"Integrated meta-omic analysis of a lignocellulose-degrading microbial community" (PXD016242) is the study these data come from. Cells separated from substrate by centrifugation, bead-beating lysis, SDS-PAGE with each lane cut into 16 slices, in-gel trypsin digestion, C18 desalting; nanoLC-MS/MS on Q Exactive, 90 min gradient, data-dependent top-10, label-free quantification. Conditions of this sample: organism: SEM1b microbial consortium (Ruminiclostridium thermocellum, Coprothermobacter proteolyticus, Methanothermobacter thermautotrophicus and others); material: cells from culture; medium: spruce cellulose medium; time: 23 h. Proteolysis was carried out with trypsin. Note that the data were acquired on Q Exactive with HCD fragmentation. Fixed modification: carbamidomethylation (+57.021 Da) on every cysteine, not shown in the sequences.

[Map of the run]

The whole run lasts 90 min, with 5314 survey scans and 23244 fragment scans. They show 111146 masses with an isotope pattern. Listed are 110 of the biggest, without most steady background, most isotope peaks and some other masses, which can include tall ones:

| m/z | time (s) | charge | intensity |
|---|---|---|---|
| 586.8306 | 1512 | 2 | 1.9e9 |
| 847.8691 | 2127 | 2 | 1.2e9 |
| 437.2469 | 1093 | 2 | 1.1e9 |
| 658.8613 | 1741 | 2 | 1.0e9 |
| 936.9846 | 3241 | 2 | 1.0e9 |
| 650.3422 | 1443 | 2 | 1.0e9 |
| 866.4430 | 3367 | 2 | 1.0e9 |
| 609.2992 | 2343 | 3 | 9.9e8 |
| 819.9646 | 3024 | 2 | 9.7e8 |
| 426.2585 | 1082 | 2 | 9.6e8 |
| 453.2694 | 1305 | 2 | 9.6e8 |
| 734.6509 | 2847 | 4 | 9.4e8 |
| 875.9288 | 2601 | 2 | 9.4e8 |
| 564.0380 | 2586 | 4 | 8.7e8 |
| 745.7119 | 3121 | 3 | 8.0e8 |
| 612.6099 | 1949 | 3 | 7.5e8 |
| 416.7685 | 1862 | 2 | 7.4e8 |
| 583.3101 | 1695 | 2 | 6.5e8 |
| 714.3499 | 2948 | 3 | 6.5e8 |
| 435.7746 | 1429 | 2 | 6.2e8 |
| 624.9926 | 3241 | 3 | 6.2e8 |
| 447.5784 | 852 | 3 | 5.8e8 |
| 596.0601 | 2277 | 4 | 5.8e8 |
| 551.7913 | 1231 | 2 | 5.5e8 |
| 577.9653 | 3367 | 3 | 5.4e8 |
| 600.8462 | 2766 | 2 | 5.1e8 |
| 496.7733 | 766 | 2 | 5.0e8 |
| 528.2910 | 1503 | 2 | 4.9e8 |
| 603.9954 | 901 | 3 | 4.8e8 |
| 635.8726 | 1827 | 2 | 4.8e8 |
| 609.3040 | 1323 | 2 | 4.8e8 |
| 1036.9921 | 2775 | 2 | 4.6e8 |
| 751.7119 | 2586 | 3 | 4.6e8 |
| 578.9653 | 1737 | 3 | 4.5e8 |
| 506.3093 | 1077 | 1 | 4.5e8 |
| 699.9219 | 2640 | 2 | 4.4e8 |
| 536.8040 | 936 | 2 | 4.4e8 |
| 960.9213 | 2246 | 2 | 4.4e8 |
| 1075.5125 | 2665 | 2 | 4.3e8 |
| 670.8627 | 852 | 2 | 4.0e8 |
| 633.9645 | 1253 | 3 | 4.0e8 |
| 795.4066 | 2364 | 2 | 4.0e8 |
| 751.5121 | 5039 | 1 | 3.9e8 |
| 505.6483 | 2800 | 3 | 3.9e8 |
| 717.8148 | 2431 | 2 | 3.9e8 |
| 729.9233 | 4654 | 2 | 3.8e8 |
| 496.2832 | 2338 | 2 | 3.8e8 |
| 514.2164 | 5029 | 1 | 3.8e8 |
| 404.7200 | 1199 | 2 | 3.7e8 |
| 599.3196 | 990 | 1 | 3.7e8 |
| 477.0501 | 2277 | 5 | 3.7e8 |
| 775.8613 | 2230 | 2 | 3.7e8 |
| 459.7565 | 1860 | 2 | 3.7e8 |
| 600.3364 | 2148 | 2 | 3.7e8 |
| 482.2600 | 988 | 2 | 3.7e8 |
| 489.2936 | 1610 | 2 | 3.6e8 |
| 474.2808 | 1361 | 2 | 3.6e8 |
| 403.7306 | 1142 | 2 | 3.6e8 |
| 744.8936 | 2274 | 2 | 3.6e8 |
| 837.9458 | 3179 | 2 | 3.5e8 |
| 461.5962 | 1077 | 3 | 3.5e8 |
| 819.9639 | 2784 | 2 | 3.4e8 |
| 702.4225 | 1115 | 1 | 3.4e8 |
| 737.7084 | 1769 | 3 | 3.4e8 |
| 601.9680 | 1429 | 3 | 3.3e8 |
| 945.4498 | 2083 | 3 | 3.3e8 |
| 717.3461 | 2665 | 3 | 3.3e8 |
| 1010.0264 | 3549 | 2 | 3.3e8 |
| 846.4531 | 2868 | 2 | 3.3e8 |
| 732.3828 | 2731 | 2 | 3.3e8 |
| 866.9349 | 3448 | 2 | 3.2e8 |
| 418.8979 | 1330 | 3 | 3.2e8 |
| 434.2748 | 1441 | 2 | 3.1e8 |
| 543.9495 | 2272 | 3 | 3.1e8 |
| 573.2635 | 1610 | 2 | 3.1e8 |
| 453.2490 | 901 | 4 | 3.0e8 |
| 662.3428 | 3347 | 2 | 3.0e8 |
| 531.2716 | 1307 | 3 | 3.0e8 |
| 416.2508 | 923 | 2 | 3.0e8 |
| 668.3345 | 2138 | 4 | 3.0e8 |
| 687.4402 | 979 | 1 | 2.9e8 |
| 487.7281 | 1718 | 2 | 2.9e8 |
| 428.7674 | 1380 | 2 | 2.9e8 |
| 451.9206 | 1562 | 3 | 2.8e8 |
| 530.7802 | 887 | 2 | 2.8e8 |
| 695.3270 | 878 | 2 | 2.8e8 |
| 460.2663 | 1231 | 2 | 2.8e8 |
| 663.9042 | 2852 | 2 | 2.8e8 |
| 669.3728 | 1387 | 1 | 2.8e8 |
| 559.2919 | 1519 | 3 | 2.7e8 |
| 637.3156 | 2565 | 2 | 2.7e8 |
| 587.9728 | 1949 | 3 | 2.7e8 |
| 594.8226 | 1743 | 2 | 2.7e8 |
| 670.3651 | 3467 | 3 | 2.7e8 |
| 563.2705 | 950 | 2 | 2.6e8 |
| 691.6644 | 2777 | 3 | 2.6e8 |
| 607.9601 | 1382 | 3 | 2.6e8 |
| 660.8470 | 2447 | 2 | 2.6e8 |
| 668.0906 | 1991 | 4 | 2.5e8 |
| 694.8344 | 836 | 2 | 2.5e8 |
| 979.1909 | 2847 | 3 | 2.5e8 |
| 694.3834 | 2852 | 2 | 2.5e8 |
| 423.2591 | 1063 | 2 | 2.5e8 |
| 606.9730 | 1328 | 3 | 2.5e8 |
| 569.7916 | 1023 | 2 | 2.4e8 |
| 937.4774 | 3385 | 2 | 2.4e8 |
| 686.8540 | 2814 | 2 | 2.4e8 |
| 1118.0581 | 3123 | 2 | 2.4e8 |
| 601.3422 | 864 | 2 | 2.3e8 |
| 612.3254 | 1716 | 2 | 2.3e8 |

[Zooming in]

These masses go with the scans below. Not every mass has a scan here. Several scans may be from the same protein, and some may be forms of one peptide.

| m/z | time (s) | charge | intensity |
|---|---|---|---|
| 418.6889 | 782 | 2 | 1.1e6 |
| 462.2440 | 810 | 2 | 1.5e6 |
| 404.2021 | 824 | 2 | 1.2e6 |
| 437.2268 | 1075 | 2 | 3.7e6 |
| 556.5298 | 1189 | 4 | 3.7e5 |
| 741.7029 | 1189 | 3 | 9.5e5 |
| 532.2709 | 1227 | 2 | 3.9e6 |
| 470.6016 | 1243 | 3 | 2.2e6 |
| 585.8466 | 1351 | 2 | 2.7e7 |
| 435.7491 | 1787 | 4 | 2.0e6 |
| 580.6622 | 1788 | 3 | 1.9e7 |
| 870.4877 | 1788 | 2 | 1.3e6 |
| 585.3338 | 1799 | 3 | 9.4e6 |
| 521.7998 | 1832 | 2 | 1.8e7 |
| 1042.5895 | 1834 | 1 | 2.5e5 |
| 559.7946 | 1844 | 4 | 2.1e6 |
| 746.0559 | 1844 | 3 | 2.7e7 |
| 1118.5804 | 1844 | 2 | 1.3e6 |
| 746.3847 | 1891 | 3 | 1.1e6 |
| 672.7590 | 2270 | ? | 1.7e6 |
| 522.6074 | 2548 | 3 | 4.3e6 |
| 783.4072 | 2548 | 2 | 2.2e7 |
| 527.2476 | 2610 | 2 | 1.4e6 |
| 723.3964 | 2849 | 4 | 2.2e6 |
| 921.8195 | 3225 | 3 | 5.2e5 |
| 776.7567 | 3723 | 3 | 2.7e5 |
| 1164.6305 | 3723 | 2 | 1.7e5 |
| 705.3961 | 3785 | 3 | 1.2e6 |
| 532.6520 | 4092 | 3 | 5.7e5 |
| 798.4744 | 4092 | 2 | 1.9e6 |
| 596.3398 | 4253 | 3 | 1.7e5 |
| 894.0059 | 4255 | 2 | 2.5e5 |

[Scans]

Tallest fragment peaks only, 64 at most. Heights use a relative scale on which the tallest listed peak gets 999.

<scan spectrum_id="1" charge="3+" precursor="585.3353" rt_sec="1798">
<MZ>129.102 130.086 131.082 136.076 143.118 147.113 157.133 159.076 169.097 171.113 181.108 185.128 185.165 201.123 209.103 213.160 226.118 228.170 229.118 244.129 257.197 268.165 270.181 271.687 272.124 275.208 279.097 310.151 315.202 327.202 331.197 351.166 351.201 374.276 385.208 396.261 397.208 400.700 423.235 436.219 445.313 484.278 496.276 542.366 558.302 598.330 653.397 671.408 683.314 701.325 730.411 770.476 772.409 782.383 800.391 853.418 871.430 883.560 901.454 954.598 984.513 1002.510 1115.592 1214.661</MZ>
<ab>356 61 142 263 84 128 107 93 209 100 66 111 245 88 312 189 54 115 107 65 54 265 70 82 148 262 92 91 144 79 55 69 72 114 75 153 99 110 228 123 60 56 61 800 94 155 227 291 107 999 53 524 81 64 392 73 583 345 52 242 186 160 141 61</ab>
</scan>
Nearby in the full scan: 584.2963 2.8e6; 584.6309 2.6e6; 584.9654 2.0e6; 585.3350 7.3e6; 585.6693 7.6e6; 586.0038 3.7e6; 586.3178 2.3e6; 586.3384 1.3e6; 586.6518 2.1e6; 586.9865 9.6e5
Possible peptides: unassigned

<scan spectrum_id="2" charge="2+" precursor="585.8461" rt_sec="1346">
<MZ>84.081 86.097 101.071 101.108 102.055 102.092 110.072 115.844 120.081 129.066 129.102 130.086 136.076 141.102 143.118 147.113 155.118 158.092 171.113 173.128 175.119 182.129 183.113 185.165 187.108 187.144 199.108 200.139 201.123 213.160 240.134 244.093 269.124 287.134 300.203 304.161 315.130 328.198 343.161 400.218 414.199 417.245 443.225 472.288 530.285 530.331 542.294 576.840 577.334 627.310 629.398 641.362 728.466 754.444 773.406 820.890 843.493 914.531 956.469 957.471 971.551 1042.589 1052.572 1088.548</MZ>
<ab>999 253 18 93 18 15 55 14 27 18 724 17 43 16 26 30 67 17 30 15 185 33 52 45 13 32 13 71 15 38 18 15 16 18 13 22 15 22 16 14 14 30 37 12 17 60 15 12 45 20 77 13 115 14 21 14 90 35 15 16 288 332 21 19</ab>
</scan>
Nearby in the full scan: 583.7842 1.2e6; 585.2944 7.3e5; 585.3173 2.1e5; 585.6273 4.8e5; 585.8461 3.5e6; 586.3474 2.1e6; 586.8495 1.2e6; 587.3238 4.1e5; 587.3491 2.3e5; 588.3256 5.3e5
Possible peptides:
  KAGADVVLLER (99%)
Annotated peaks: 84.081 -> imm(K-NH3) | 86.097 -> imm(L/I) | 101.071 -> int. AG-CO | 101.108 -> a1 | 102.055 -> imm(E) | 129.066 -> int. AG | 158.092 -> y1-NH3 | 175.119 -> y1 | 182.129 -> b2-H2O | 183.113 -> b2-NH3 | 185.165 -> int. VL-CO | 200.139 -> b2 | 213.160 -> int. VL | 240.134 -> b3-NH3 | 244.093 -> int. GAD | 287.134 -> y2-NH3 | 300.203 -> a4 | 304.161 -> y2 | 315.130 -> int. AGAD | 328.198 -> b4 | 343.161 -> int. GADV | 400.218 -> y3-NH3 | 417.245 -> y3 | 443.225 -> b5 | 530.331 -> y4 | 542.294 -> b6 | 576.840 -> prec-H2O 2+ | 577.334 -> prec-NH3 2+ | 629.398 -> y5 | 641.362 -> b7 | 728.466 -> y6 | 754.444 -> b8 | 843.493 -> y7 | 914.531 -> y8 | 971.551 -> y9 | 1042.589 -> y10

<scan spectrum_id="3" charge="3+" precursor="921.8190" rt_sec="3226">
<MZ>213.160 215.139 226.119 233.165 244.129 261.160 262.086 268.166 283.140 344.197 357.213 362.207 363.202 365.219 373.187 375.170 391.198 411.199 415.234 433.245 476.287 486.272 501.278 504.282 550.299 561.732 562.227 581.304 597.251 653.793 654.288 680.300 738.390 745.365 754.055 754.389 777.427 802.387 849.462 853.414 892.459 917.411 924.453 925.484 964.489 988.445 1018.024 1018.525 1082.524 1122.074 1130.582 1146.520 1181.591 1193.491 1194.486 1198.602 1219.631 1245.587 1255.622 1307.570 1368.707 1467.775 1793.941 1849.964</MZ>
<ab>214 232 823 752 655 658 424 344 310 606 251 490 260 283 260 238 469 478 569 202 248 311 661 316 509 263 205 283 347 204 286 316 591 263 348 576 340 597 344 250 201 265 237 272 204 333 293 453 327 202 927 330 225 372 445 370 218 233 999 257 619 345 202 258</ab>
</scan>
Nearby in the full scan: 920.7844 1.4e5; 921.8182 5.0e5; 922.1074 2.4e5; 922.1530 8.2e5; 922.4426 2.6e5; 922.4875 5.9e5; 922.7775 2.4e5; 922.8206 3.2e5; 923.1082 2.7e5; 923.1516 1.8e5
Possible peptides:
  FLTAAPQGQGPDIVIGPHDWLGQFAK (99%)
Annotated peaks: 213.160 -> int. IV | 215.139 -> int. LT | 226.119 -> int. PQ | 233.165 -> a2 | 244.129 -> int. TAA | 261.160 -> b2 | 268.166 -> int. IGP | 283.140 -> int. PQG | 344.197 -> b3-H2O | 357.213 -> int. LTAA | 362.207 -> b3 | 365.219 -> y3 | 411.199 -> int. PQGQ | 415.234 -> b4-H2O | 433.245 -> b4 | 476.287 -> a5 | 486.272 -> b5-H2O | 504.282 -> b5 | 550.299 -> y5 | 849.462 -> y7 | 925.484 -> y17 2+ | 964.489 -> y8 | 1018.024 -> y19 2+ | 1018.525 -> y19 2+ 13C | 1122.074 -> y21-NH3 2+ | 1130.582 -> y21 2+ | 1198.602 -> y10 | 1255.622 -> y11 | 1368.707 -> y12 | 1467.775 -> y13 | 1849.964 -> y17

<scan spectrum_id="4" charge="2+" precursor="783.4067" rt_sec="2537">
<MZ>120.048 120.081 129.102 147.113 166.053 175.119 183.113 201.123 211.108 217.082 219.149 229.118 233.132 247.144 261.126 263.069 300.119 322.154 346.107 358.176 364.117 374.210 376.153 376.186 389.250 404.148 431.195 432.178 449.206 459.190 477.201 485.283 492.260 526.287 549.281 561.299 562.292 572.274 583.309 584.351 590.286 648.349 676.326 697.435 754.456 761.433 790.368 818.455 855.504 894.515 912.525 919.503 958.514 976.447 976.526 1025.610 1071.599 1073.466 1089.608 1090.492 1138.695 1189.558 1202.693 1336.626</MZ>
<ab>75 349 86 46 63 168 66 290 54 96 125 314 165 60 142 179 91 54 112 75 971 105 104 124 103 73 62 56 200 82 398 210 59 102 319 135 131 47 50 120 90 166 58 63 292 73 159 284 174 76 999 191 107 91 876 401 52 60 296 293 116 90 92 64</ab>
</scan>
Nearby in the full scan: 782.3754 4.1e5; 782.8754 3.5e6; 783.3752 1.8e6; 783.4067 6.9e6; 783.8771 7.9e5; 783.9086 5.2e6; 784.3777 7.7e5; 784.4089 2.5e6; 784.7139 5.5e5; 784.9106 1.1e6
Possible peptides:
  TDM(+15.99)LLGTGLVGGIM(+15.99)R (99%)
Annotated peaks: 175.119 -> y1 | 217.082 -> b2 | 233.132 -> int. M(+15.99)L-CO | 261.126 -> int. M(+15.99)L | 263.069 -> int. DM(+15.99) | 300.119 -> b3-CH4SO | 322.154 -> y2 | 346.107 -> b3-H2O | 364.117 -> b3 | 374.210 -> int. M(+15.99)LL | 376.153 -> int. DM(+15.99)L | 449.206 -> a4 | 459.190 -> b4-H2O | 477.201 -> b4 | 485.283 -> y5-CH4SO | 492.260 -> y4 | 526.287 -> b5-CH4SO | 549.281 -> y5 | 562.292 -> a5 | 572.274 -> b5-H2O | 583.309 -> b6-CH4SO | 584.351 -> y6-CH4SO | 590.286 -> b5 | 648.349 -> y6 | 697.435 -> y7-CH4SO | 754.456 -> y8-CH4SO | 761.433 -> y7 | 818.455 -> y8 | 855.504 -> y9-CH4SO | 912.525 -> y10-CH4SO | 919.503 -> y9 | 958.514 -> y10-H2O | 976.526 -> y10 | 1025.610 -> y11-CH4SO | 1071.599 -> y11-H2O | 1089.608 -> y11 | 1138.695 -> y12-CH4SO | 1202.693 -> y12

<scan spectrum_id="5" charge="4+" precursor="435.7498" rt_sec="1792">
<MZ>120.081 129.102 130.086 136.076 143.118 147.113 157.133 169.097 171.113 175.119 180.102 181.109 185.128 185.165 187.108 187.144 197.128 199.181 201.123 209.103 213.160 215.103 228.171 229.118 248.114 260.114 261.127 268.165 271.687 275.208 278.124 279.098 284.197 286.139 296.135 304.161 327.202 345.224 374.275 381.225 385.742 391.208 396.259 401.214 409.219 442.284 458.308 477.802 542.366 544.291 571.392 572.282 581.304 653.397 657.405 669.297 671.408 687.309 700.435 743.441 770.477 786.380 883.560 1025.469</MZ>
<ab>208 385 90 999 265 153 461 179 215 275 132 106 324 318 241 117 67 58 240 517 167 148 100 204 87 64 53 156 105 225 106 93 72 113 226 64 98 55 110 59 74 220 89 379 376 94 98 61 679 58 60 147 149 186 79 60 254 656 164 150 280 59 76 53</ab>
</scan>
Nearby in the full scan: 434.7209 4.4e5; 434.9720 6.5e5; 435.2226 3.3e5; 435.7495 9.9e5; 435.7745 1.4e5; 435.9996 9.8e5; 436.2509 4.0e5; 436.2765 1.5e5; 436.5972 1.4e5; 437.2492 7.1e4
Possible peptides:
  HASLYDVALVEPAVKK (99%)
Annotated peaks: 129.102 -> y1-H2O | 130.086 -> y1-NH3 | 136.076 -> imm(Y) | 143.118 -> int. VA-CO | 147.113 -> y1 | 157.133 -> int. AL-CO | 169.097 -> int. PA | 171.113 -> int. VA | 181.109 -> a2 | 185.128 -> int. AL | 185.165 -> int. LV-CO | 187.108 -> int. DV-CO | 201.123 -> int. SL | 209.103 -> b2 | 213.160 -> int. LV | 215.103 -> int. DV | 228.171 -> int. VK | 229.118 -> int. VE | 268.165 -> int. PAV | 271.687 -> y5 2+ | 275.208 -> y2 | 278.124 -> b3-H2O | 279.098 -> int. YD | 284.197 -> int. VAL | 286.139 -> int. DVA | 296.135 -> b3 | 327.202 -> y6-H2O 2+ | 374.275 -> y3 | 381.225 -> a4 | 385.742 -> y7 2+ | 391.208 -> b4-H2O | 396.259 -> int. PAVK | 409.219 -> b4 | 442.284 -> y8 2+ | 477.802 -> y9 2+ | 542.366 -> y5 | 544.291 -> a5 | 572.282 -> b5 | 653.397 -> y6-H2O | 669.297 -> b6-H2O | 671.408 -> y6 | 687.309 -> b6 | 770.477 -> y7 | 786.380 -> b7 | 883.560 -> y8

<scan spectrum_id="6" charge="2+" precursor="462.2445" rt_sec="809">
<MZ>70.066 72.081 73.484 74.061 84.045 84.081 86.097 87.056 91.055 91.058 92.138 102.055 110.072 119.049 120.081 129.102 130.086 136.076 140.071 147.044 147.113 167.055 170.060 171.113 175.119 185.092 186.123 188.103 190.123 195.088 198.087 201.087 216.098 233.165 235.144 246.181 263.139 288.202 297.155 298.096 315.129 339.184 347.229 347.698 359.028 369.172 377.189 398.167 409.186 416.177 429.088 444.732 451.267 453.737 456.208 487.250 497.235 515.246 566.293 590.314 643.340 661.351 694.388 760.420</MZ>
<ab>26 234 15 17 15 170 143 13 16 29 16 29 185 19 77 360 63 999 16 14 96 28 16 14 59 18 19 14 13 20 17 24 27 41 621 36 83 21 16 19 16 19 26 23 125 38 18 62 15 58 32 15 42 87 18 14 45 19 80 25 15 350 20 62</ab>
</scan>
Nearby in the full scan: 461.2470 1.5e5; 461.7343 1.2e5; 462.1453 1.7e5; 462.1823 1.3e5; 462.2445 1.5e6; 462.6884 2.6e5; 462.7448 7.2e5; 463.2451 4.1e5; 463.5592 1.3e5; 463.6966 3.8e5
Possible peptides:
  YVAENTVK (90%)
Annotated peaks: 72.081 -> imm(V) | 74.061 -> imm(T) | 84.045 -> imm(E-H2O) | 84.081 -> imm(K-NH3) | 87.056 -> imm(N) | 102.055 -> imm(E) | 129.102 -> y1-H2O | 130.086 -> y1-NH3 | 136.076 -> imm(Y) | 147.113 -> y1 | 171.113 -> int. VA | 188.103 -> int. NT-CO | 198.087 -> int. NT-H2O | 201.087 -> int. AE | 216.098 -> int. NT | 235.144 -> a2 | 246.181 -> y2 | 263.139 -> b2 | 315.129 -> int. AEN | 347.229 -> y3 | 416.177 -> int. AENT | 590.314 -> y5 | 643.340 -> y6-H2O | 661.351 -> y6 | 760.420 -> y7

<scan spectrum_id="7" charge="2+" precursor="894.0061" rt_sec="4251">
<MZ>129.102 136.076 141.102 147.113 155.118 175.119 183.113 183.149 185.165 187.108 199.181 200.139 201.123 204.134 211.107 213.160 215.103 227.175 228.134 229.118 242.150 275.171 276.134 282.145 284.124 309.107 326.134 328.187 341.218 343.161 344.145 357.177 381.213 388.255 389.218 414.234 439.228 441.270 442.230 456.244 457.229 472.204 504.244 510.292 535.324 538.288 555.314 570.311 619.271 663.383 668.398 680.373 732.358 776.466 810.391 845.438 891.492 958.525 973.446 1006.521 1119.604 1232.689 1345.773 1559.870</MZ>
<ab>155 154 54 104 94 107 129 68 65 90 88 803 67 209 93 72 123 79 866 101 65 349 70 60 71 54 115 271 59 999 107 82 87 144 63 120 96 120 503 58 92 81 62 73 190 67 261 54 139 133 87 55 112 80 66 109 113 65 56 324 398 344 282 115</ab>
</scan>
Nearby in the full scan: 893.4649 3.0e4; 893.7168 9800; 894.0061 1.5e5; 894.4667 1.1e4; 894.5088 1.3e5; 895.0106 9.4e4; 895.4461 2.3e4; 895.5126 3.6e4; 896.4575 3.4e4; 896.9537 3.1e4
Possible peptides:
  NIDVLLIDDIQFIAGK (99%)
Annotated peaks: 129.102 -> y1-H2O | 147.113 -> y1 | 185.165 -> int. VL-CO | 187.108 -> y2-NH3 | 199.181 -> int. LL-CO | 200.139 -> a2 | 201.123 -> int. ID-CO | 204.134 -> y2 | 211.107 -> b2-NH3 | 213.160 -> int. VL | 215.103 -> int. DV | 227.175 -> int. LL | 228.134 -> b2 | 229.118 -> int. ID | 242.150 -> int. IQ | 275.171 -> y3 | 276.134 -> int. QF | 326.134 -> b3-NH3 | 328.187 -> int. IDV | 343.161 -> b3 | 344.145 -> int. IDD | 357.177 -> int. DIQ | 388.255 -> y4 | 389.218 -> int. IQF | 414.234 -> a4 | 441.270 -> int. IDVL | 442.230 -> b4 | 457.229 -> int. LIDD | 472.204 -> int. DDIQ | 504.244 -> int. DIQF | 535.324 -> y5 | 538.288 -> b5-NH3 | 555.314 -> b5 | 663.383 -> y6 | 668.398 -> b6 | 776.466 -> y7 | 891.492 -> y8 | 1006.521 -> y9 | 1119.604 -> y10 | 1232.689 -> y11 | 1345.773 -> y12 | 1559.870 -> y14

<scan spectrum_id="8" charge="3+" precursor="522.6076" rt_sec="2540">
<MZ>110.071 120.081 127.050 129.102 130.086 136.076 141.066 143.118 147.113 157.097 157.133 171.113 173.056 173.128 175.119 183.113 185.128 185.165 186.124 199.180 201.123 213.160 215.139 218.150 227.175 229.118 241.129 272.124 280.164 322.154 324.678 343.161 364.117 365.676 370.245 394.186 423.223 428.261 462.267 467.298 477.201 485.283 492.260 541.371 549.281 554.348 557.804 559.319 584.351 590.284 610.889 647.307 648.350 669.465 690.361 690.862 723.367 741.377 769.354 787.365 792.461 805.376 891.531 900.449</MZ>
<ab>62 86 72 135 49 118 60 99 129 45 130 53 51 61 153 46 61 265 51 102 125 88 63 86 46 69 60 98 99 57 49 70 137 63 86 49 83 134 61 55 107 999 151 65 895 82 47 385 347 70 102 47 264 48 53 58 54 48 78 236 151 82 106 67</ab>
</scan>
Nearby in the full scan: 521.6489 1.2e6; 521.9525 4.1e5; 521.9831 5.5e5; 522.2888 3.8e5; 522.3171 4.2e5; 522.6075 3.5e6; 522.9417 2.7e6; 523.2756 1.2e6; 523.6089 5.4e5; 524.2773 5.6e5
Same neutral mass as scan 4, at another charge and at about the same time. The peaks in common include that scan's b3, b4, b5, y1, y2, y4, y5 and y6.
Possible peptides:
  TDM(+15.99)LLGTGLVGGIM(+15.99)R (99%)
Annotated peaks: 175.119 -> y1 | 322.154 -> y2 | 324.678 -> y6 2+ | 364.117 -> b3 | 428.261 -> y4-CH4SO | 477.201 -> b4 | 485.283 -> y5-CH4SO | 492.260 -> y4 | 549.281 -> y5 | 584.351 -> y6-CH4SO | 590.284 -> b5 | 647.307 -> b6 | 648.350 -> y6 | 741.377 -> b8-CH4SO | 787.365 -> b8-H2O | 805.376 -> b8 | 900.449 -> b9-H2O

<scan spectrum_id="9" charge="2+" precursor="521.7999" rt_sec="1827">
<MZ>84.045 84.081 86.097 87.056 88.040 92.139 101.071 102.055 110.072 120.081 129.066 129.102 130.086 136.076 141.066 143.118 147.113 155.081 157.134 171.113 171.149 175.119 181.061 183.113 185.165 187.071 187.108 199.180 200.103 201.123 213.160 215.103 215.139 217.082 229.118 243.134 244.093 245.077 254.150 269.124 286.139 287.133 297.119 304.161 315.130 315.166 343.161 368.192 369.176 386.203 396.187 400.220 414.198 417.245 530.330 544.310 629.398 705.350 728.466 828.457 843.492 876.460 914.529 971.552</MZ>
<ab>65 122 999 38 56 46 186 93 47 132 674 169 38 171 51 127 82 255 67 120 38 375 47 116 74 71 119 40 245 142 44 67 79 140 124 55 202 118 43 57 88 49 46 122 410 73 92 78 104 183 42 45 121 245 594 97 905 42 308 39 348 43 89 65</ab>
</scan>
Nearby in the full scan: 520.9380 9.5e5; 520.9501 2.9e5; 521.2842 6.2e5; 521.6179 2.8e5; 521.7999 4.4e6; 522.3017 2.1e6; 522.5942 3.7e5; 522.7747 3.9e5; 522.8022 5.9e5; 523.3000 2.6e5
Against scan 2, this peptide measures about 128.09 Da lighter. Shared peaks include that scan's y2, y3, y4, y5, y6, y7, y8 and y9. Moved by the same mass: that scan's b4 to 200.103 (b3 here), b5 to 315.130 (b4 here), b6 to 414.198 (b5 here).
Possible peptides:
  AGADVVLLER (99%)
Annotated peaks: 84.045 -> imm(E-H2O) | 86.097 -> imm(L/I) | 88.040 -> imm(D) | 101.071 -> a2 | 102.055 -> imm(E) | 129.066 -> b2 | 175.119 -> y1 | 185.165 -> int. VL-CO | 187.071 -> int. AD | 187.108 -> int. DV-CO | 200.103 -> b3 | 213.160 -> int. VL | 215.103 -> int. DV | 215.139 -> int. LE-CO | 243.134 -> int. LE | 244.093 -> int. GAD | 286.139 -> int. ADV | 287.133 -> y2-NH3 | 297.119 -> b4-H2O | 304.161 -> y2 | 315.130 -> b4 | 343.161 -> int. GADV | 386.203 -> a5 | 396.187 -> b5-H2O | 400.220 -> y3-NH3 | 414.198 -> b5 | 417.245 -> y3 | 530.330 -> y4 | 629.398 -> y5 | 728.466 -> y6 | 843.492 -> y7 | 914.529 -> y8 | 971.552 -> y9

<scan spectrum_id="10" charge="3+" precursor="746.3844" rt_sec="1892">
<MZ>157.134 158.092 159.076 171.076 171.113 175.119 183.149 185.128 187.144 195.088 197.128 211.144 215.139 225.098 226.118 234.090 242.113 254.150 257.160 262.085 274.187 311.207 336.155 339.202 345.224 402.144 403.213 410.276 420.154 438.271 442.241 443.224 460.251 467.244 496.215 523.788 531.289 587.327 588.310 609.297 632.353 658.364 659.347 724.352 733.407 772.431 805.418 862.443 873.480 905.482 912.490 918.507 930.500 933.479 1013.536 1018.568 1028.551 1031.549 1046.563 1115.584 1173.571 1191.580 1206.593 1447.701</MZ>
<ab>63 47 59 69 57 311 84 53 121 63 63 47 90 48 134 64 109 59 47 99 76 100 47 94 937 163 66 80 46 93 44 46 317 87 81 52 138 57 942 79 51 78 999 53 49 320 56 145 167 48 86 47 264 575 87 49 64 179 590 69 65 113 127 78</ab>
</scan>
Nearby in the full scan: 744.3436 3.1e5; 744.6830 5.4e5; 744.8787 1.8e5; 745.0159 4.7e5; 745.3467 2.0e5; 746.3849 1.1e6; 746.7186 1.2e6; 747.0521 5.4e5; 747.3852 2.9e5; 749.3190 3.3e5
Possible peptides:
  AGPLVGHTEAICTGTLAGAN(+0.98)AVR (99%)
Annotated peaks: 157.134 -> int. AI-CO | 158.092 -> y1-NH3 | 159.076 -> int. TG | 171.113 -> int. AV | 175.119 -> y1 | 183.149 -> int. PL-CO | 185.128 -> int. AI | 187.144 -> int. TL-CO | 195.088 -> int. GH | 197.128 -> int. TL-H2O | 211.144 -> int. PL | 215.139 -> int. TL | 226.118 -> b3 | 234.090 -> int. CT-CO | 257.160 -> y2-NH3 | 262.085 -> int. CT | 274.187 -> y2 | 311.207 -> a4 | 339.202 -> b4 | 345.224 -> y3 | 410.276 -> a5 | 420.154 -> int. CTGT | 438.271 -> b5 | 442.241 -> y4-H2O | 443.224 -> y4-NH3 | 460.251 -> y4 | 467.244 -> b10 2+ | 523.788 -> b11 2+ | 531.289 -> y5 | 588.310 -> y6 | 632.353 -> b7 | 659.347 -> y7 | 724.352 -> b15-H2O 2+ | 772.431 -> y8 | 862.443 -> b9 | 873.480 -> y9 | 905.482 -> a10 | 912.490 -> y10-H2O | 930.500 -> y10 | 933.479 -> b10 | 1013.536 -> y11-H2O | 1018.568 -> a11 | 1028.551 -> b11-H2O | 1031.549 -> y11 | 1046.563 -> b11 | 1173.571 -> y12-H2O | 1191.580 -> y12 | 1206.593 -> b12 | 1447.701 -> b15-H2O

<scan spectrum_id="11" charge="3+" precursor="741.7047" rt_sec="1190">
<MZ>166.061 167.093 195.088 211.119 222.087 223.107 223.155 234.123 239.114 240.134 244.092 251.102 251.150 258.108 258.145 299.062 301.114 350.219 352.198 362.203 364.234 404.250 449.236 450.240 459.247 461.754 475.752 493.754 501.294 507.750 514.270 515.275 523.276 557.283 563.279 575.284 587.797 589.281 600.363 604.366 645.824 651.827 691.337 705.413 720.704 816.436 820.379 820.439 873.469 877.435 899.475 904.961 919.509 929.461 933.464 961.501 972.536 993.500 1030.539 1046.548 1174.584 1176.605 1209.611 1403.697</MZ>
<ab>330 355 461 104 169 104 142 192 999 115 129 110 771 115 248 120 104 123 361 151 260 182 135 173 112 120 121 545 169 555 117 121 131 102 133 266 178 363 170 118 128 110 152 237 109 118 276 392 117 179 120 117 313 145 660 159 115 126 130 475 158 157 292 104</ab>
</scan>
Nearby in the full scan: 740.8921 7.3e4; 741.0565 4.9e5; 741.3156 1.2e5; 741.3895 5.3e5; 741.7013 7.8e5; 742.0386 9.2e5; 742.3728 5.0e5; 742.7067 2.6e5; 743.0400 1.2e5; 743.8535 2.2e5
Possible peptides:
  THLM(+15.99)HAIGHYILEQNSSQK (99%)
Annotated peaks: 211.119 -> a2 | 239.114 -> b2 | 258.145 -> y2-NH3 | 352.198 -> b3 | 362.203 -> y3 | 449.236 -> y4 | 507.750 -> b9 2+ | 563.279 -> y5 | 589.281 -> b10 2+ | 645.824 -> b11 2+ | 691.337 -> y6 | 820.379 -> y7 | 877.435 -> b8 | 933.464 -> y8 | 1046.548 -> y9 | 1209.611 -> y10 | 1403.697 -> y12

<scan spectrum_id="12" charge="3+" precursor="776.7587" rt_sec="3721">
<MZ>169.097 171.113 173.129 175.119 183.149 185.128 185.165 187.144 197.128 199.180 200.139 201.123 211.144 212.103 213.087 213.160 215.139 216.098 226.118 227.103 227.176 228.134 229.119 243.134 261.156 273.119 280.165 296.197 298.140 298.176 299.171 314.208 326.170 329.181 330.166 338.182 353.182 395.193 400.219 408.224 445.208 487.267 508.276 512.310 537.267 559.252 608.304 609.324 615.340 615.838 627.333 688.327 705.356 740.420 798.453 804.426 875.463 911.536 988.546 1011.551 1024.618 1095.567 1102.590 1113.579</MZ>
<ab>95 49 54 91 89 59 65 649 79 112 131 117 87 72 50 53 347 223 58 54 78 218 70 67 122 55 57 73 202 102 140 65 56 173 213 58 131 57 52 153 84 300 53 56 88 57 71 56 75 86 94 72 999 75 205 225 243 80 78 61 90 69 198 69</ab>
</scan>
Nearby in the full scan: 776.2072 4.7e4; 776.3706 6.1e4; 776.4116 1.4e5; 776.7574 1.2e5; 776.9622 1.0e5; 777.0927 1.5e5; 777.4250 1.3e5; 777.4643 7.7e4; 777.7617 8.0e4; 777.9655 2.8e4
Possible peptides:
  TIDPLSLTGNTINLAVPAEFNK (99%)
Annotated peaks: 169.097 -> int. PA | 171.113 -> int. AV | 173.129 -> int. LS-CO | 183.149 -> int. PL-CO | 185.128 -> int. LA | 187.144 -> a2 | 197.128 -> b2-H2O | 200.139 -> int. IN-CO | 201.123 -> int. LS | 211.144 -> int. PL | 213.087 -> int. DP | 215.139 -> b2 | 216.098 -> int. NT | 228.134 -> int. IN | 229.119 -> int. ID | 261.156 -> y2 | 273.119 -> int. TGN | 280.165 -> int. PLS-H2O | 296.197 -> int. LSL-H2O | 298.140 -> int. PAE | 298.176 -> int. PLS | 299.171 -> int. NLA | 314.208 -> int. LSL | 326.170 -> int. IDP | 329.181 -> int. NTI | 330.166 -> b3 | 353.182 -> y6 2+ | 408.224 -> y3 | 445.208 -> int. PAEF | 512.310 -> int. PLSLT | 537.267 -> y4 | 559.252 -> int. PAEFN | 608.304 -> y5 | 609.324 -> b6-H2O | 627.333 -> b6 | 688.327 -> y6-NH3 | 705.356 -> y6 | 740.420 -> b7 | 804.426 -> y7 | 875.463 -> y8 | 988.546 -> y9 | 1095.567 -> b11-H2O | 1102.590 -> y10 | 1113.579 -> b11

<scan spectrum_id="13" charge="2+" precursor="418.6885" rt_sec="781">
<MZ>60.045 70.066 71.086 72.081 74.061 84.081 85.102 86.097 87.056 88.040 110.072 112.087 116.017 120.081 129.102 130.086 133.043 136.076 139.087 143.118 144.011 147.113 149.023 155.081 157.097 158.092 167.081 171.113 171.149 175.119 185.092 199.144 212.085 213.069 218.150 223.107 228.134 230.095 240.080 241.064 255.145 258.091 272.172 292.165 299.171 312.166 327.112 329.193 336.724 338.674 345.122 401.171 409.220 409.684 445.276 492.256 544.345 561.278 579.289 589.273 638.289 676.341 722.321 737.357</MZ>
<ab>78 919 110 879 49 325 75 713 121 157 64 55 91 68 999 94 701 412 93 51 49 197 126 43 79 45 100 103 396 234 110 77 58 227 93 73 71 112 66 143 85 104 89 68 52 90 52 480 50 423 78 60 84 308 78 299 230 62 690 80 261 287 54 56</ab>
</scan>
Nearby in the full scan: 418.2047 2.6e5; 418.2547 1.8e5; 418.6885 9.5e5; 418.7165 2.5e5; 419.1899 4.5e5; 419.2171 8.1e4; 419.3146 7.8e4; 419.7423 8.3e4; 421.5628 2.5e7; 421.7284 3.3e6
Possible peptides:
  CPSYGPR (99%)
Annotated peaks: 60.045 -> imm(S) | 70.066 -> imm(P) | 112.087 -> imm(R-NH3) | 133.043 -> a1 | 136.076 -> imm(Y) | 155.081 -> int. GP | 157.097 -> int. PS-CO | 158.092 -> y1-NH3 | 167.081 -> int. PS-H2O | 175.119 -> y1 | 185.092 -> int. PS | 230.095 -> a2 | 240.080 -> b2-H2O | 255.145 -> y2-NH3 | 258.091 -> b2 | 272.172 -> y2 | 312.166 -> y3-NH3 | 327.112 -> b3-H2O | 329.193 -> y3 | 338.674 -> y6 2+ | 345.122 -> b3 | 409.684 -> prec-H2O 2+ | 492.256 -> y4 | 561.278 -> y5-H2O | 579.289 -> y5 | 676.341 -> y6

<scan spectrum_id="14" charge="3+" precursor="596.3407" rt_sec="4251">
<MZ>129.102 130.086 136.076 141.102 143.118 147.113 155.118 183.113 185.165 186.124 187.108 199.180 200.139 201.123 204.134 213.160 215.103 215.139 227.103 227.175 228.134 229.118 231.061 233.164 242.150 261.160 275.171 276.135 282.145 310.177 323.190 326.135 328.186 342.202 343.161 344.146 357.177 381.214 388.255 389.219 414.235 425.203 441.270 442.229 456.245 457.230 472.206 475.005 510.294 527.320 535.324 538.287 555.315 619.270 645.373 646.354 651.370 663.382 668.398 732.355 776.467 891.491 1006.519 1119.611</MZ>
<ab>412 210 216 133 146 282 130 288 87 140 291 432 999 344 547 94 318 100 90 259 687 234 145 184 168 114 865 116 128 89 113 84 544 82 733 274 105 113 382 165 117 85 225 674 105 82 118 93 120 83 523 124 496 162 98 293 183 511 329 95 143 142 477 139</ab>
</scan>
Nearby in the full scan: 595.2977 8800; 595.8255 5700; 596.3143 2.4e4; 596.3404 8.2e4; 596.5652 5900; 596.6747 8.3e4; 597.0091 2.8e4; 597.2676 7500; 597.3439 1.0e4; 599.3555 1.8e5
Same neutral mass as scan 7, at another charge and at about the same time. The peaks in common include scan 7's y3, y4, y5, y6, y7, y8, y9 and y10.
Possible peptides:
  NIDVLLIDDIQFIAGK (99%)
Annotated peaks: 129.102 -> y1-H2O | 130.086 -> y1-NH3 | 147.113 -> y1 | 185.165 -> int. VL-CO | 186.124 -> y2-H2O | 187.108 -> y2-NH3 | 199.180 -> int. LL-CO | 200.139 -> a2 | 201.123 -> int. ID-CO | 204.134 -> y2 | 213.160 -> int. VL | 215.103 -> int. DV | 227.175 -> int. LL | 228.134 -> b2 | 229.118 -> int. ID | 231.061 -> int. DD | 233.164 -> int. FI-CO | 242.150 -> int. IQ | 261.160 -> int. FI | 275.171 -> y3 | 276.135 -> int. QF | 326.135 -> b3-NH3 | 328.186 -> int. IDV | 342.202 -> int. LID | 343.161 -> b3 | 344.146 -> int. IDD | 357.177 -> int. DIQ | 388.255 -> y4 | 389.219 -> int. IQF | 414.235 -> a4 | 425.203 -> b4-NH3 | 441.270 -> int. IDVL | 442.229 -> b4 | 457.230 -> int. LIDD | 472.206 -> int. DDIQ | 527.320 -> a5 | 535.324 -> y5 | 538.287 -> b5-NH3 | 555.315 -> b5 | 646.354 -> y6-NH3 | 651.370 -> b6-NH3 | 663.382 -> y6 | 668.398 -> b6 | 776.467 -> y7 | 891.491 -> y8 | 1006.519 -> y9 | 1119.611 -> y10

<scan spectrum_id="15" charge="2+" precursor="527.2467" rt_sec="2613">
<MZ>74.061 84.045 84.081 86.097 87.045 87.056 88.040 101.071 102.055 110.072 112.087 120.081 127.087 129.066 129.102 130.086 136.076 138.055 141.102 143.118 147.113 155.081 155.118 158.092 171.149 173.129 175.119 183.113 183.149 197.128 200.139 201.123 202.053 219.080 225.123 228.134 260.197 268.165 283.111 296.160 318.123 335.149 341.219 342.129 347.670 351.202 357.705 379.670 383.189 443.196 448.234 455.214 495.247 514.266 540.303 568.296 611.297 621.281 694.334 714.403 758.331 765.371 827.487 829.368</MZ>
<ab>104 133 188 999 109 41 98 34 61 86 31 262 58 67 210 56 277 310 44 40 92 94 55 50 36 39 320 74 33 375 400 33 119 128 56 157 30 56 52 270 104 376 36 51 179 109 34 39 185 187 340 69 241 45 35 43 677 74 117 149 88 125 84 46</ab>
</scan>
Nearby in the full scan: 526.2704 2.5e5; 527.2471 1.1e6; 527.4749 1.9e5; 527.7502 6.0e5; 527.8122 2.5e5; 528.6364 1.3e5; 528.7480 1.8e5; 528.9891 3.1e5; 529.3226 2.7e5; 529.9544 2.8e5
Possible peptides:
  (-17.03)-QIAM(+15.99)YLCR (99%)
Annotated peaks: 84.045 -> a1 | 86.097 -> imm(L/I) | 101.071 -> imm(Q) | 112.087 -> imm(R-NH3) | 136.076 -> imm(Y) | 158.092 -> y1-NH3 | 175.119 -> y1 | 197.128 -> a2 | 219.080 -> int. AM(+15.99) | 225.123 -> b2 | 268.165 -> a3 | 296.160 -> b3 | 318.123 -> y2-NH3 | 335.149 -> y2 | 347.670 -> y5-CH4SO 2+ | 379.670 -> y5 2+ | 443.196 -> b4 | 448.234 -> y3 | 495.247 -> prec-CH4SO 2+ | 611.297 -> y4 | 694.334 -> y5-CH4SO | 758.331 -> y5 | 765.371 -> y6-CH4SO | 829.368 -> y6

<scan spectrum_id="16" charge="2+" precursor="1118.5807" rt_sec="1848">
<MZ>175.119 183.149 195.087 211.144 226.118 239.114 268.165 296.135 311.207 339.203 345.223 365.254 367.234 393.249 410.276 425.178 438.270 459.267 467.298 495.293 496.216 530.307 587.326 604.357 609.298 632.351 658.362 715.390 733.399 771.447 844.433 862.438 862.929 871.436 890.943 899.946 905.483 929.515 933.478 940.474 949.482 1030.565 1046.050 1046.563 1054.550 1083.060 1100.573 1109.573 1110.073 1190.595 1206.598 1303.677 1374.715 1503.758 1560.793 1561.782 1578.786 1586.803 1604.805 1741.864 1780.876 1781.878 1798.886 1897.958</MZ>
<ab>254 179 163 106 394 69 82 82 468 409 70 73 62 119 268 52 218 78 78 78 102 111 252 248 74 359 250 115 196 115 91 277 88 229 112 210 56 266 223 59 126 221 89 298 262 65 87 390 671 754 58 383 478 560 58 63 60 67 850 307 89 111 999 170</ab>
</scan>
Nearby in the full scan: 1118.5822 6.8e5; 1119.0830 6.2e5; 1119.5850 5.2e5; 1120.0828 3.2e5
Compared with scan 10, the neutral mass is about 0.98 Da lighter. The peaks in common include scan 10's b5, b7, b9, b10, b11, b12, y1 and y3. Shifted by that mass: scan 10's y4 to 459.267, y5 to 530.307, y6 to 587.326, y7 to 658.362, y8 to 771.447.
Possible peptides:
  AGPLVGHTEAICTGTLAGANAVR (99%)
Annotated peaks: 175.119 -> y1 | 183.149 -> int. PL-CO | 195.087 -> int. GH | 211.144 -> int. PL | 226.118 -> b3 | 239.114 -> int. HT | 268.165 -> int. GPL | 296.135 -> int. GHT | 311.207 -> a4 | 339.203 -> b4 | 345.223 -> y3 | 367.234 -> int. GPLV | 410.276 -> a5 | 425.178 -> int. GHTE | 438.270 -> b5 | 459.267 -> y4 | 467.298 -> a6 | 495.293 -> b6 | 530.307 -> y5 | 587.326 -> y6 | 604.357 -> a7 | 632.351 -> b7 | 658.362 -> y7 | 715.390 -> b8-H2O | 733.399 -> b8 | 771.447 -> y8 | 844.433 -> b9-H2O | 862.438 -> b9 | 862.929 -> y17-NH3 2+ | 871.436 -> y17 2+ | 890.943 -> y18-H2O 2+ | 899.946 -> y18 2+ | 905.483 -> a10 | 929.515 -> y10 | 933.478 -> b10 | 940.474 -> y19-H2O 2+ | 949.482 -> y19 2+ | 1030.565 -> y11 | 1046.563 -> b11 | 1054.550 -> y21 2+ | 1083.060 -> y22 2+ | 1109.573 -> prec-H2O 2+ | 1110.073 -> prec-NH3 2+ | 1190.595 -> y12 | 1206.598 -> b12 | 1303.677 -> y13 | 1374.715 -> y14 | 1503.758 -> y15 | 1560.793 -> b16-H2O | 1578.786 -> b16 | 1586.803 -> y16-H2O | 1604.805 -> y16 | 1741.864 -> y17 | 1780.876 -> y18-H2O | 1781.878 -> y18-H2O 13C | 1798.886 -> y18 | 1897.958 -> y19

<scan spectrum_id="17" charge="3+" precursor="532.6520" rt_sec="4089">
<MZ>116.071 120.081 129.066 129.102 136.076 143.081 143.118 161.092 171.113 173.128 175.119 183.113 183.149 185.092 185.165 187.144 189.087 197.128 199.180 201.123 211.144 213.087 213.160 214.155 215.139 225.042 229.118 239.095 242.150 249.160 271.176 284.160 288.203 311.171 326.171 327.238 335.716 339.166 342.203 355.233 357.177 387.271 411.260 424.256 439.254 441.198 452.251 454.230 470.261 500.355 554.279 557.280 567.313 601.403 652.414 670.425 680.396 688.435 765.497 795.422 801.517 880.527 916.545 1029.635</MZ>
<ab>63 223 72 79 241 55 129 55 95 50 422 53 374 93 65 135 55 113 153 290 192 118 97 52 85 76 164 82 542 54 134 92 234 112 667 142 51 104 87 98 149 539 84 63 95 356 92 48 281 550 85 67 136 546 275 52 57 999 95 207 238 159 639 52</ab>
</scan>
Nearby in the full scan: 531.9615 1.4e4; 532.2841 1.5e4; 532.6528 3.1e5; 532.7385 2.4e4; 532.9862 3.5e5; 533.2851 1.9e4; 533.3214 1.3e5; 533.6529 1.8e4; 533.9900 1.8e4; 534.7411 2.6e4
Possible peptides:
  AGLIDPISISELVLR (99%)
Annotated peaks: 129.066 -> b2 | 175.119 -> y1 | 214.155 -> a3 | 242.150 -> b3 | 271.176 -> y2-NH3 | 288.203 -> y2 | 326.171 -> int. IDP | 327.238 -> a4 | 342.203 -> int. LID | 355.233 -> b4 | 387.271 -> y3 | 411.260 -> int. PISI | 439.254 -> int. LIDP | 452.251 -> b5-H2O | 470.261 -> b5 | 500.355 -> y4 | 567.313 -> b6 | 680.396 -> b7 | 916.545 -> y8 | 1029.635 -> y9

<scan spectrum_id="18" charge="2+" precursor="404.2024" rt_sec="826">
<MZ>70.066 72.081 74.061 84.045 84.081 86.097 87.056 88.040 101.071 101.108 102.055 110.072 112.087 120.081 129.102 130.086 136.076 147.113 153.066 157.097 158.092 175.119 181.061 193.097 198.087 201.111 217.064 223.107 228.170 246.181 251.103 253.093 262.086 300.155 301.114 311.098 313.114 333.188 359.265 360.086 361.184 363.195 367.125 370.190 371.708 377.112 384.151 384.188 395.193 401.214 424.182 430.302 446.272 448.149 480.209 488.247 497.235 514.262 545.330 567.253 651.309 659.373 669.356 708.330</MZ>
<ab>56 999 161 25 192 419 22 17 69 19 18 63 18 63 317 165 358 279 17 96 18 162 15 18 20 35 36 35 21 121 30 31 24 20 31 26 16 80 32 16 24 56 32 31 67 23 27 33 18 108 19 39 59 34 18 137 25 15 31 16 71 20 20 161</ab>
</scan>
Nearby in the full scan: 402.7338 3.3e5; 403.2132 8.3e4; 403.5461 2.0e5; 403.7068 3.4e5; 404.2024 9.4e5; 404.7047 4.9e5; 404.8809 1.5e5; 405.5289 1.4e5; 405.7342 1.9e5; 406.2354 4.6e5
Possible peptides:
  VGYSPER (99%)
Annotated peaks: 70.066 -> imm(P) | 72.081 -> imm(V) | 84.045 -> imm(E-H2O) | 102.055 -> imm(E) | 112.087 -> imm(R-NH3) | 129.102 -> a2 | 136.076 -> imm(Y) | 157.097 -> b2 | 158.092 -> y1-NH3 | 175.119 -> y1 | 223.107 -> int. YS-CO | 251.103 -> int. YS | 384.188 -> y3-NH3 | 395.193 -> prec-H2O 2+ | 401.214 -> y3 | 488.247 -> y4 | 651.309 -> y5 | 708.330 -> y6

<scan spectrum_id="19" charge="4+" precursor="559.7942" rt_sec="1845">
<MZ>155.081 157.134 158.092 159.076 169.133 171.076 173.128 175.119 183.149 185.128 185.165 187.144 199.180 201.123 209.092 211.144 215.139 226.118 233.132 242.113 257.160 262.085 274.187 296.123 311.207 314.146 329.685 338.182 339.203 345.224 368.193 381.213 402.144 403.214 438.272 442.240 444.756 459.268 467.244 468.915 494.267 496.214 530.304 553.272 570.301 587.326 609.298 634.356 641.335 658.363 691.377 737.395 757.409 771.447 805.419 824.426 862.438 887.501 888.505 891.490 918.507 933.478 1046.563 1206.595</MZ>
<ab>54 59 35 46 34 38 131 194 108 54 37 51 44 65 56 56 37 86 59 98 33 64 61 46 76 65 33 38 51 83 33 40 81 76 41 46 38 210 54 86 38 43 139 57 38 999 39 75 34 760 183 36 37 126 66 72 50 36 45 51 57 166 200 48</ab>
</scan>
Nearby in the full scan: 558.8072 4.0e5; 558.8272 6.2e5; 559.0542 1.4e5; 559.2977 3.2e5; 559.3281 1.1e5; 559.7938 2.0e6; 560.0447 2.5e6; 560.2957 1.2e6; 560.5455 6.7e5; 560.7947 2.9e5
The same neutral mass as scan 16, in a different charge state and at about the same time. Recurring here: that scan's b12, y1, y3, y4, y5, y6, y7 and y8.
Possible peptides:
  AGPLVGHTEAICTGTLAGANAVR (99%)
Annotated peaks: 155.081 -> int. GP | 157.134 -> int. AI-CO | 158.092 -> y1-NH3 | 159.076 -> int. TG | 175.119 -> y1 | 183.149 -> int. PL-CO | 185.128 -> int. AI | 187.144 -> int. TL-CO | 211.144 -> int. PL | 215.139 -> int. TL | 226.118 -> b3 | 257.160 -> y2-NH3 | 262.085 -> int. CT | 274.187 -> y2 | 311.207 -> a4 | 314.146 -> int. AGAN | 329.685 -> y7 2+ | 339.203 -> b4 | 345.224 -> y3 | 438.272 -> b5 | 442.240 -> y4-NH3 | 459.268 -> y4 | 467.244 -> b10 2+ | 530.304 -> y5 | 570.301 -> y6-NH3 | 587.326 -> y6 | 641.335 -> y7-NH3 | 658.363 -> y7 | 771.447 -> y8 | 862.438 -> b9 | 933.478 -> b10 | 1046.563 -> b11 | 1206.595 -> b12

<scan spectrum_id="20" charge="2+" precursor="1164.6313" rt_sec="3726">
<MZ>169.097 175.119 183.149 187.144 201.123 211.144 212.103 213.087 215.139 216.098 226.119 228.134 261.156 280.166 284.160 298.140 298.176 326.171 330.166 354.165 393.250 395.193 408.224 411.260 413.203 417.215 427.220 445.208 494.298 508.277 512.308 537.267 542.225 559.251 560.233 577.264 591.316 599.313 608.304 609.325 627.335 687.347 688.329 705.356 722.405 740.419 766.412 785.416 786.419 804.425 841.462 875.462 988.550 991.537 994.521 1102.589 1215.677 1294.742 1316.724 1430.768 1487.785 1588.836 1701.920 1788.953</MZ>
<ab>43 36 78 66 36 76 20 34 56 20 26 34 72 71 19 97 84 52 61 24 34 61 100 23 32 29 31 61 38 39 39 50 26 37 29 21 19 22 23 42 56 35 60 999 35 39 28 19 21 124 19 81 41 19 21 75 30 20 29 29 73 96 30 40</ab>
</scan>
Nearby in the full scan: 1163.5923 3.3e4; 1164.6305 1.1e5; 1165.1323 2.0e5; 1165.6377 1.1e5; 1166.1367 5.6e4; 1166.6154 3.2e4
The same neutral mass as scan 12, at another charge and at about the same time. The peaks in common include that scan's y3, y4, y5, y6, y7, y8, y9 and y10.
Possible peptides:
  TIDPLSLTGNTINLAVPAEFNK (99%)
Annotated peaks: 169.097 -> int. PA | 183.149 -> int. PL-CO | 187.144 -> a2 | 201.123 -> int. LS | 211.144 -> int. PL | 213.087 -> int. DP | 215.139 -> b2 | 216.098 -> int. NT | 228.134 -> int. IN | 261.156 -> y2 | 280.166 -> int. PLS-H2O | 298.140 -> int. PAE | 298.176 -> int. PLS | 326.171 -> int. IDP | 330.166 -> b3 | 408.224 -> y3 | 411.260 -> int. PLSL | 413.203 -> int. DPLS | 427.220 -> b4 | 445.208 -> int. PAEF | 512.308 -> int. PLSLT | 537.267 -> y4 | 559.251 -> int. PAEFN | 608.304 -> y5 | 609.325 -> b6-H2O | 627.335 -> b6 | 687.347 -> y6-H2O | 688.329 -> y6-NH3 | 705.356 -> y6 | 722.405 -> b7-H2O | 740.419 -> b7 | 786.419 -> y7-H2O | 804.425 -> y7 | 841.462 -> b8 | 875.462 -> y8 | 988.550 -> y9 | 991.537 -> y19-NH3 2+ | 994.521 -> b10-H2O | 1102.589 -> y10 | 1215.677 -> y11 | 1316.724 -> y12 | 1430.768 -> y13 | 1487.785 -> y14 | 1588.836 -> y15 | 1701.920 -> y16 | 1788.953 -> y17

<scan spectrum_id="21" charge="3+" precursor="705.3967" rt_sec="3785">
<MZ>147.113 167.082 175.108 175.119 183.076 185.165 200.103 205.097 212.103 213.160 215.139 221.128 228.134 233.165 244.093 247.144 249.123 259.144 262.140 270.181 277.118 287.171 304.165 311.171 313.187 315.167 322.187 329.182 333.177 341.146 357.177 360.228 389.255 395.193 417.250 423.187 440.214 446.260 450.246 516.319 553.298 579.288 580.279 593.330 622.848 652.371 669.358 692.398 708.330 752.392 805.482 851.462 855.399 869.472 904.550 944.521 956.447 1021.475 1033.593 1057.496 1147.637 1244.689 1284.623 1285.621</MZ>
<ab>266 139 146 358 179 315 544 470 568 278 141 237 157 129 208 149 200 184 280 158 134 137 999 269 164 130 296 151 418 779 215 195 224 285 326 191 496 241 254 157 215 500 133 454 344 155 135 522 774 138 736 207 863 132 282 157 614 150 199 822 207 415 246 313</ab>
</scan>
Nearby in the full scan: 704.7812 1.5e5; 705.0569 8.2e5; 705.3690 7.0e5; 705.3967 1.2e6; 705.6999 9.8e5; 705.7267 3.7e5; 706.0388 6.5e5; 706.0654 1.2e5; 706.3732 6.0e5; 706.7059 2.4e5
Possible peptides:
  AQLENLTVPNEVIVFIADK at M+1 (99%)
Annotated peaks: 147.113 -> y1 | 183.076 -> b2-NH3 | 200.103 -> b2 | 262.140 -> y2 | 311.171 -> int. VPN | 313.187 -> b3 | 315.167 -> y3-H2O | 329.182 -> int. NLT | 333.177 -> y3 | 341.146 -> int. PNE | 357.177 -> int. LEN | 360.228 -> int. IVF | 440.214 -> int. VPNE | 446.260 -> y4 | 553.298 -> int. PNEVI | 593.330 -> y5 | 622.848 -> y11 2+ | 652.371 -> int. PNEVIV | 669.358 -> b6 | 692.398 -> y6 | 752.392 -> b7-H2O | 805.482 -> y7 | 851.462 -> b8-H2O | 869.472 -> b8 | 904.550 -> y8 | 1033.593 -> y9 | 1147.637 -> y10 | 1244.689 -> y11

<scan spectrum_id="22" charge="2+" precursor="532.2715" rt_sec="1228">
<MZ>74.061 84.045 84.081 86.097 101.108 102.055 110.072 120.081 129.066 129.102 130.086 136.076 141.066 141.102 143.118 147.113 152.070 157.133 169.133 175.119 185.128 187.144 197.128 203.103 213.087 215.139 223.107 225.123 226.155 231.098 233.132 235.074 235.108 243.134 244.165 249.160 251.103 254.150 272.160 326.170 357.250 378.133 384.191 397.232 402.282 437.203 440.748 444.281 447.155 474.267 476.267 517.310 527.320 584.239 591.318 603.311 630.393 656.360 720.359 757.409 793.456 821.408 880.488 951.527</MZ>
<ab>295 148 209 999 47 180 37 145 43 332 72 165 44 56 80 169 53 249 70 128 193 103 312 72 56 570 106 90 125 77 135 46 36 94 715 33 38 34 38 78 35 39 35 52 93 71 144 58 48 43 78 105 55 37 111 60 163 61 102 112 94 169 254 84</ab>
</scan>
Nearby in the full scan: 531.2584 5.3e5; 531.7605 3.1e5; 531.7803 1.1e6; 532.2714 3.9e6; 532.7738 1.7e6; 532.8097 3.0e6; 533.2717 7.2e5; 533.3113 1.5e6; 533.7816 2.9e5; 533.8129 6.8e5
Possible peptides:
  ELTEM(+15.99)SLPK (99%)
Annotated peaks: 74.061 -> imm(T) | 84.045 -> imm(E-H2O) | 84.081 -> imm(K-NH3) | 86.097 -> imm(L/I) | 101.108 -> imm(K) | 102.055 -> a1 | 129.102 -> y1-H2O | 130.086 -> y1-NH3 | 147.113 -> y1 | 203.103 -> int. TE-CO | 213.087 -> int. TE-H2O | 215.139 -> a2 | 225.123 -> b2-H2O | 226.155 -> y2-H2O | 231.098 -> int. TE | 235.074 -> int. M(+15.99)S | 243.134 -> b2 | 244.165 -> y2 | 326.170 -> b3-H2O | 357.250 -> y3 | 378.133 -> int. TEM(+15.99) | 444.281 -> y4 | 527.320 -> y5-CH4SO | 591.318 -> y5 | 656.360 -> y6-CH4SO | 720.359 -> y6 | 757.409 -> y7-CH4SO | 821.408 -> y7
Likely co-fragmented peptide: LASYLDKVR/2 at m/z 532.81, with 175.119 -> y1 | 185.128 -> b2 | 272.160 -> b3 | 402.282 -> y3 | 517.310 -> y4 | 630.393 -> y5 | 793.456 -> y6 | 880.488 -> y7 | 951.527 -> y8

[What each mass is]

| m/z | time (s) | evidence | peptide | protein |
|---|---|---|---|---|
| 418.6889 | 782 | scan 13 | CPSYGPR | FAD-dependent pyridine nucleotide-disulfide oxidoreductase (F4LUX7) |
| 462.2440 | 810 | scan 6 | YVAENTVK | capL |
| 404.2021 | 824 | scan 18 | VGYSPER | capL |
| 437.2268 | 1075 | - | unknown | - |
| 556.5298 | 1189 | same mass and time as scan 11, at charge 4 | THLM(+15.99)HAIGHYILEQNSSQK | dnaA |
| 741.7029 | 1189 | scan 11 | THLM(+15.99)HAIGHYILEQNSSQK | dnaA |
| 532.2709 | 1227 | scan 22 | ELTEM(+15.99)SLPK | dnaA |
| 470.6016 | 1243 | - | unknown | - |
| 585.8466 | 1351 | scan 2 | KAGADVVLLER | FAD-dependent pyridine nucleotide-disulfide oxidoreductase (F4LUX7) |
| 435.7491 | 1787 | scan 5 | HASLYDVALVEPAVKK | FAD-dependent pyridine nucleotide-disulfide oxidoreductase (F4LUX7) |
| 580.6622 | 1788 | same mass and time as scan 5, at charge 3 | HASLYDVALVEPAVKK | FAD-dependent pyridine nucleotide-disulfide oxidoreductase (F4LUX7) |
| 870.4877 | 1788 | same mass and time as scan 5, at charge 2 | HASLYDVALVEPAVKK | FAD-dependent pyridine nucleotide-disulfide oxidoreductase (F4LUX7) |
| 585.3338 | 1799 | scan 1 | unknown | - |
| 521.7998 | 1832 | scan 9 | AGADVVLLER | FAD-dependent pyridine nucleotide-disulfide oxidoreductase (F4LUX7) |
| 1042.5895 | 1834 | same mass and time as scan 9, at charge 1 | AGADVVLLER | FAD-dependent pyridine nucleotide-disulfide oxidoreductase (F4LUX7) |
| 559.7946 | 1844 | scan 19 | AGPLVGHTEAICTGTLAGANAVR | FAD-dependent pyridine nucleotide-disulfide oxidoreductase (F4LUX7) |
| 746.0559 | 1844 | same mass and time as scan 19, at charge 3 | AGPLVGHTEAICTGTLAGANAVR | FAD-dependent pyridine nucleotide-disulfide oxidoreductase (F4LUX7) |
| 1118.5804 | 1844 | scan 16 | AGPLVGHTEAICTGTLAGANAVR | FAD-dependent pyridine nucleotide-disulfide oxidoreductase (F4LUX7) |
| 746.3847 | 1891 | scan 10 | AGPLVGHTEAICTGTLAGAN(+0.98)AVR | FAD-dependent pyridine nucleotide-disulfide oxidoreductase (F4LUX7) |
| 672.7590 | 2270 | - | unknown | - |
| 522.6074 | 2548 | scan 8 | TDM(+15.99)LLGTGLVGGIM(+15.99)R | FAD-dependent pyridine nucleotide-disulfide oxidoreductase (F4LUX7) |
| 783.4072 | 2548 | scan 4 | TDM(+15.99)LLGTGLVGGIM(+15.99)R | FAD-dependent pyridine nucleotide-disulfide oxidoreductase (F4LUX7) |
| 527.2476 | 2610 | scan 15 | (-17.03)-QIAM(+15.99)YLCR | dnaA |
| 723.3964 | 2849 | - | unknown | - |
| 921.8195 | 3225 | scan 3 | FLTAAPQGQGPDIVIGPHDWLGQFAK | Maltose ABC transporter, periplasmic maltose-binding protein (B5Y6P4) |
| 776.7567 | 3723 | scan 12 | TIDPLSLTGNTINLAVPAEFNK | dnaA |
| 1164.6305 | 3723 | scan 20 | TIDPLSLTGNTINLAVPAEFNK | dnaA |
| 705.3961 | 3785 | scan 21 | AQLENLTVPNEVIVFIADK at M+1 | dnaA |
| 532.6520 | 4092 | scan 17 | AGLIDPISISELVLR | Maltose ABC transporter, periplasmic maltose-binding protein (B5Y6P4) |
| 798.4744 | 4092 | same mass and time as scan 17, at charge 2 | AGLIDPISISELVLR | Maltose ABC transporter, periplasmic maltose-binding protein (B5Y6P4) |
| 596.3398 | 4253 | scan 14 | NIDVLLIDDIQFIAGK | dnaA |
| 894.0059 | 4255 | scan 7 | NIDVLLIDDIQFIAGK | dnaA |

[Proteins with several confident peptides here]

- Scans 2, 4, 5, 8, 9, 10, 13, 16 and 19: 6 peptides of FAD-dependent pyridine nucleotide-disulfide oxidoreductase (TEPIRE1_1469, F4LUX7, Tepidanaerobacter acetatoxydans). These scans cover residues 22-47, 86-101, 169-175 and 326-348 of its 427 residues.
- Scans 3 and 17: 2 peptides of Maltose ABC transporter, periplasmic maltose-binding protein (COPRO5265_0069, B5Y6P4, Coprothermobacter proteolyticus). These scans cover residues 211-251 of its 540 residues.
- Scans 6 and 18: 2 peptides of Protein CapL (capL, L7VKD9, Thermoclostridium stercorarium). These scans cover residues 153-159 and 300-307 of its 436 residues.
- Scans 7, 11, 12, 14, 15, 20, 21 and 22: 6 peptides of Chromosomal replication initiator protein DnaA (dnaA, A3DHZ4, Acetivibrio thermocellus). These scans cover residues 31-52, 154-172, 203-218, 284-302 and 383-399 of its 443 residues.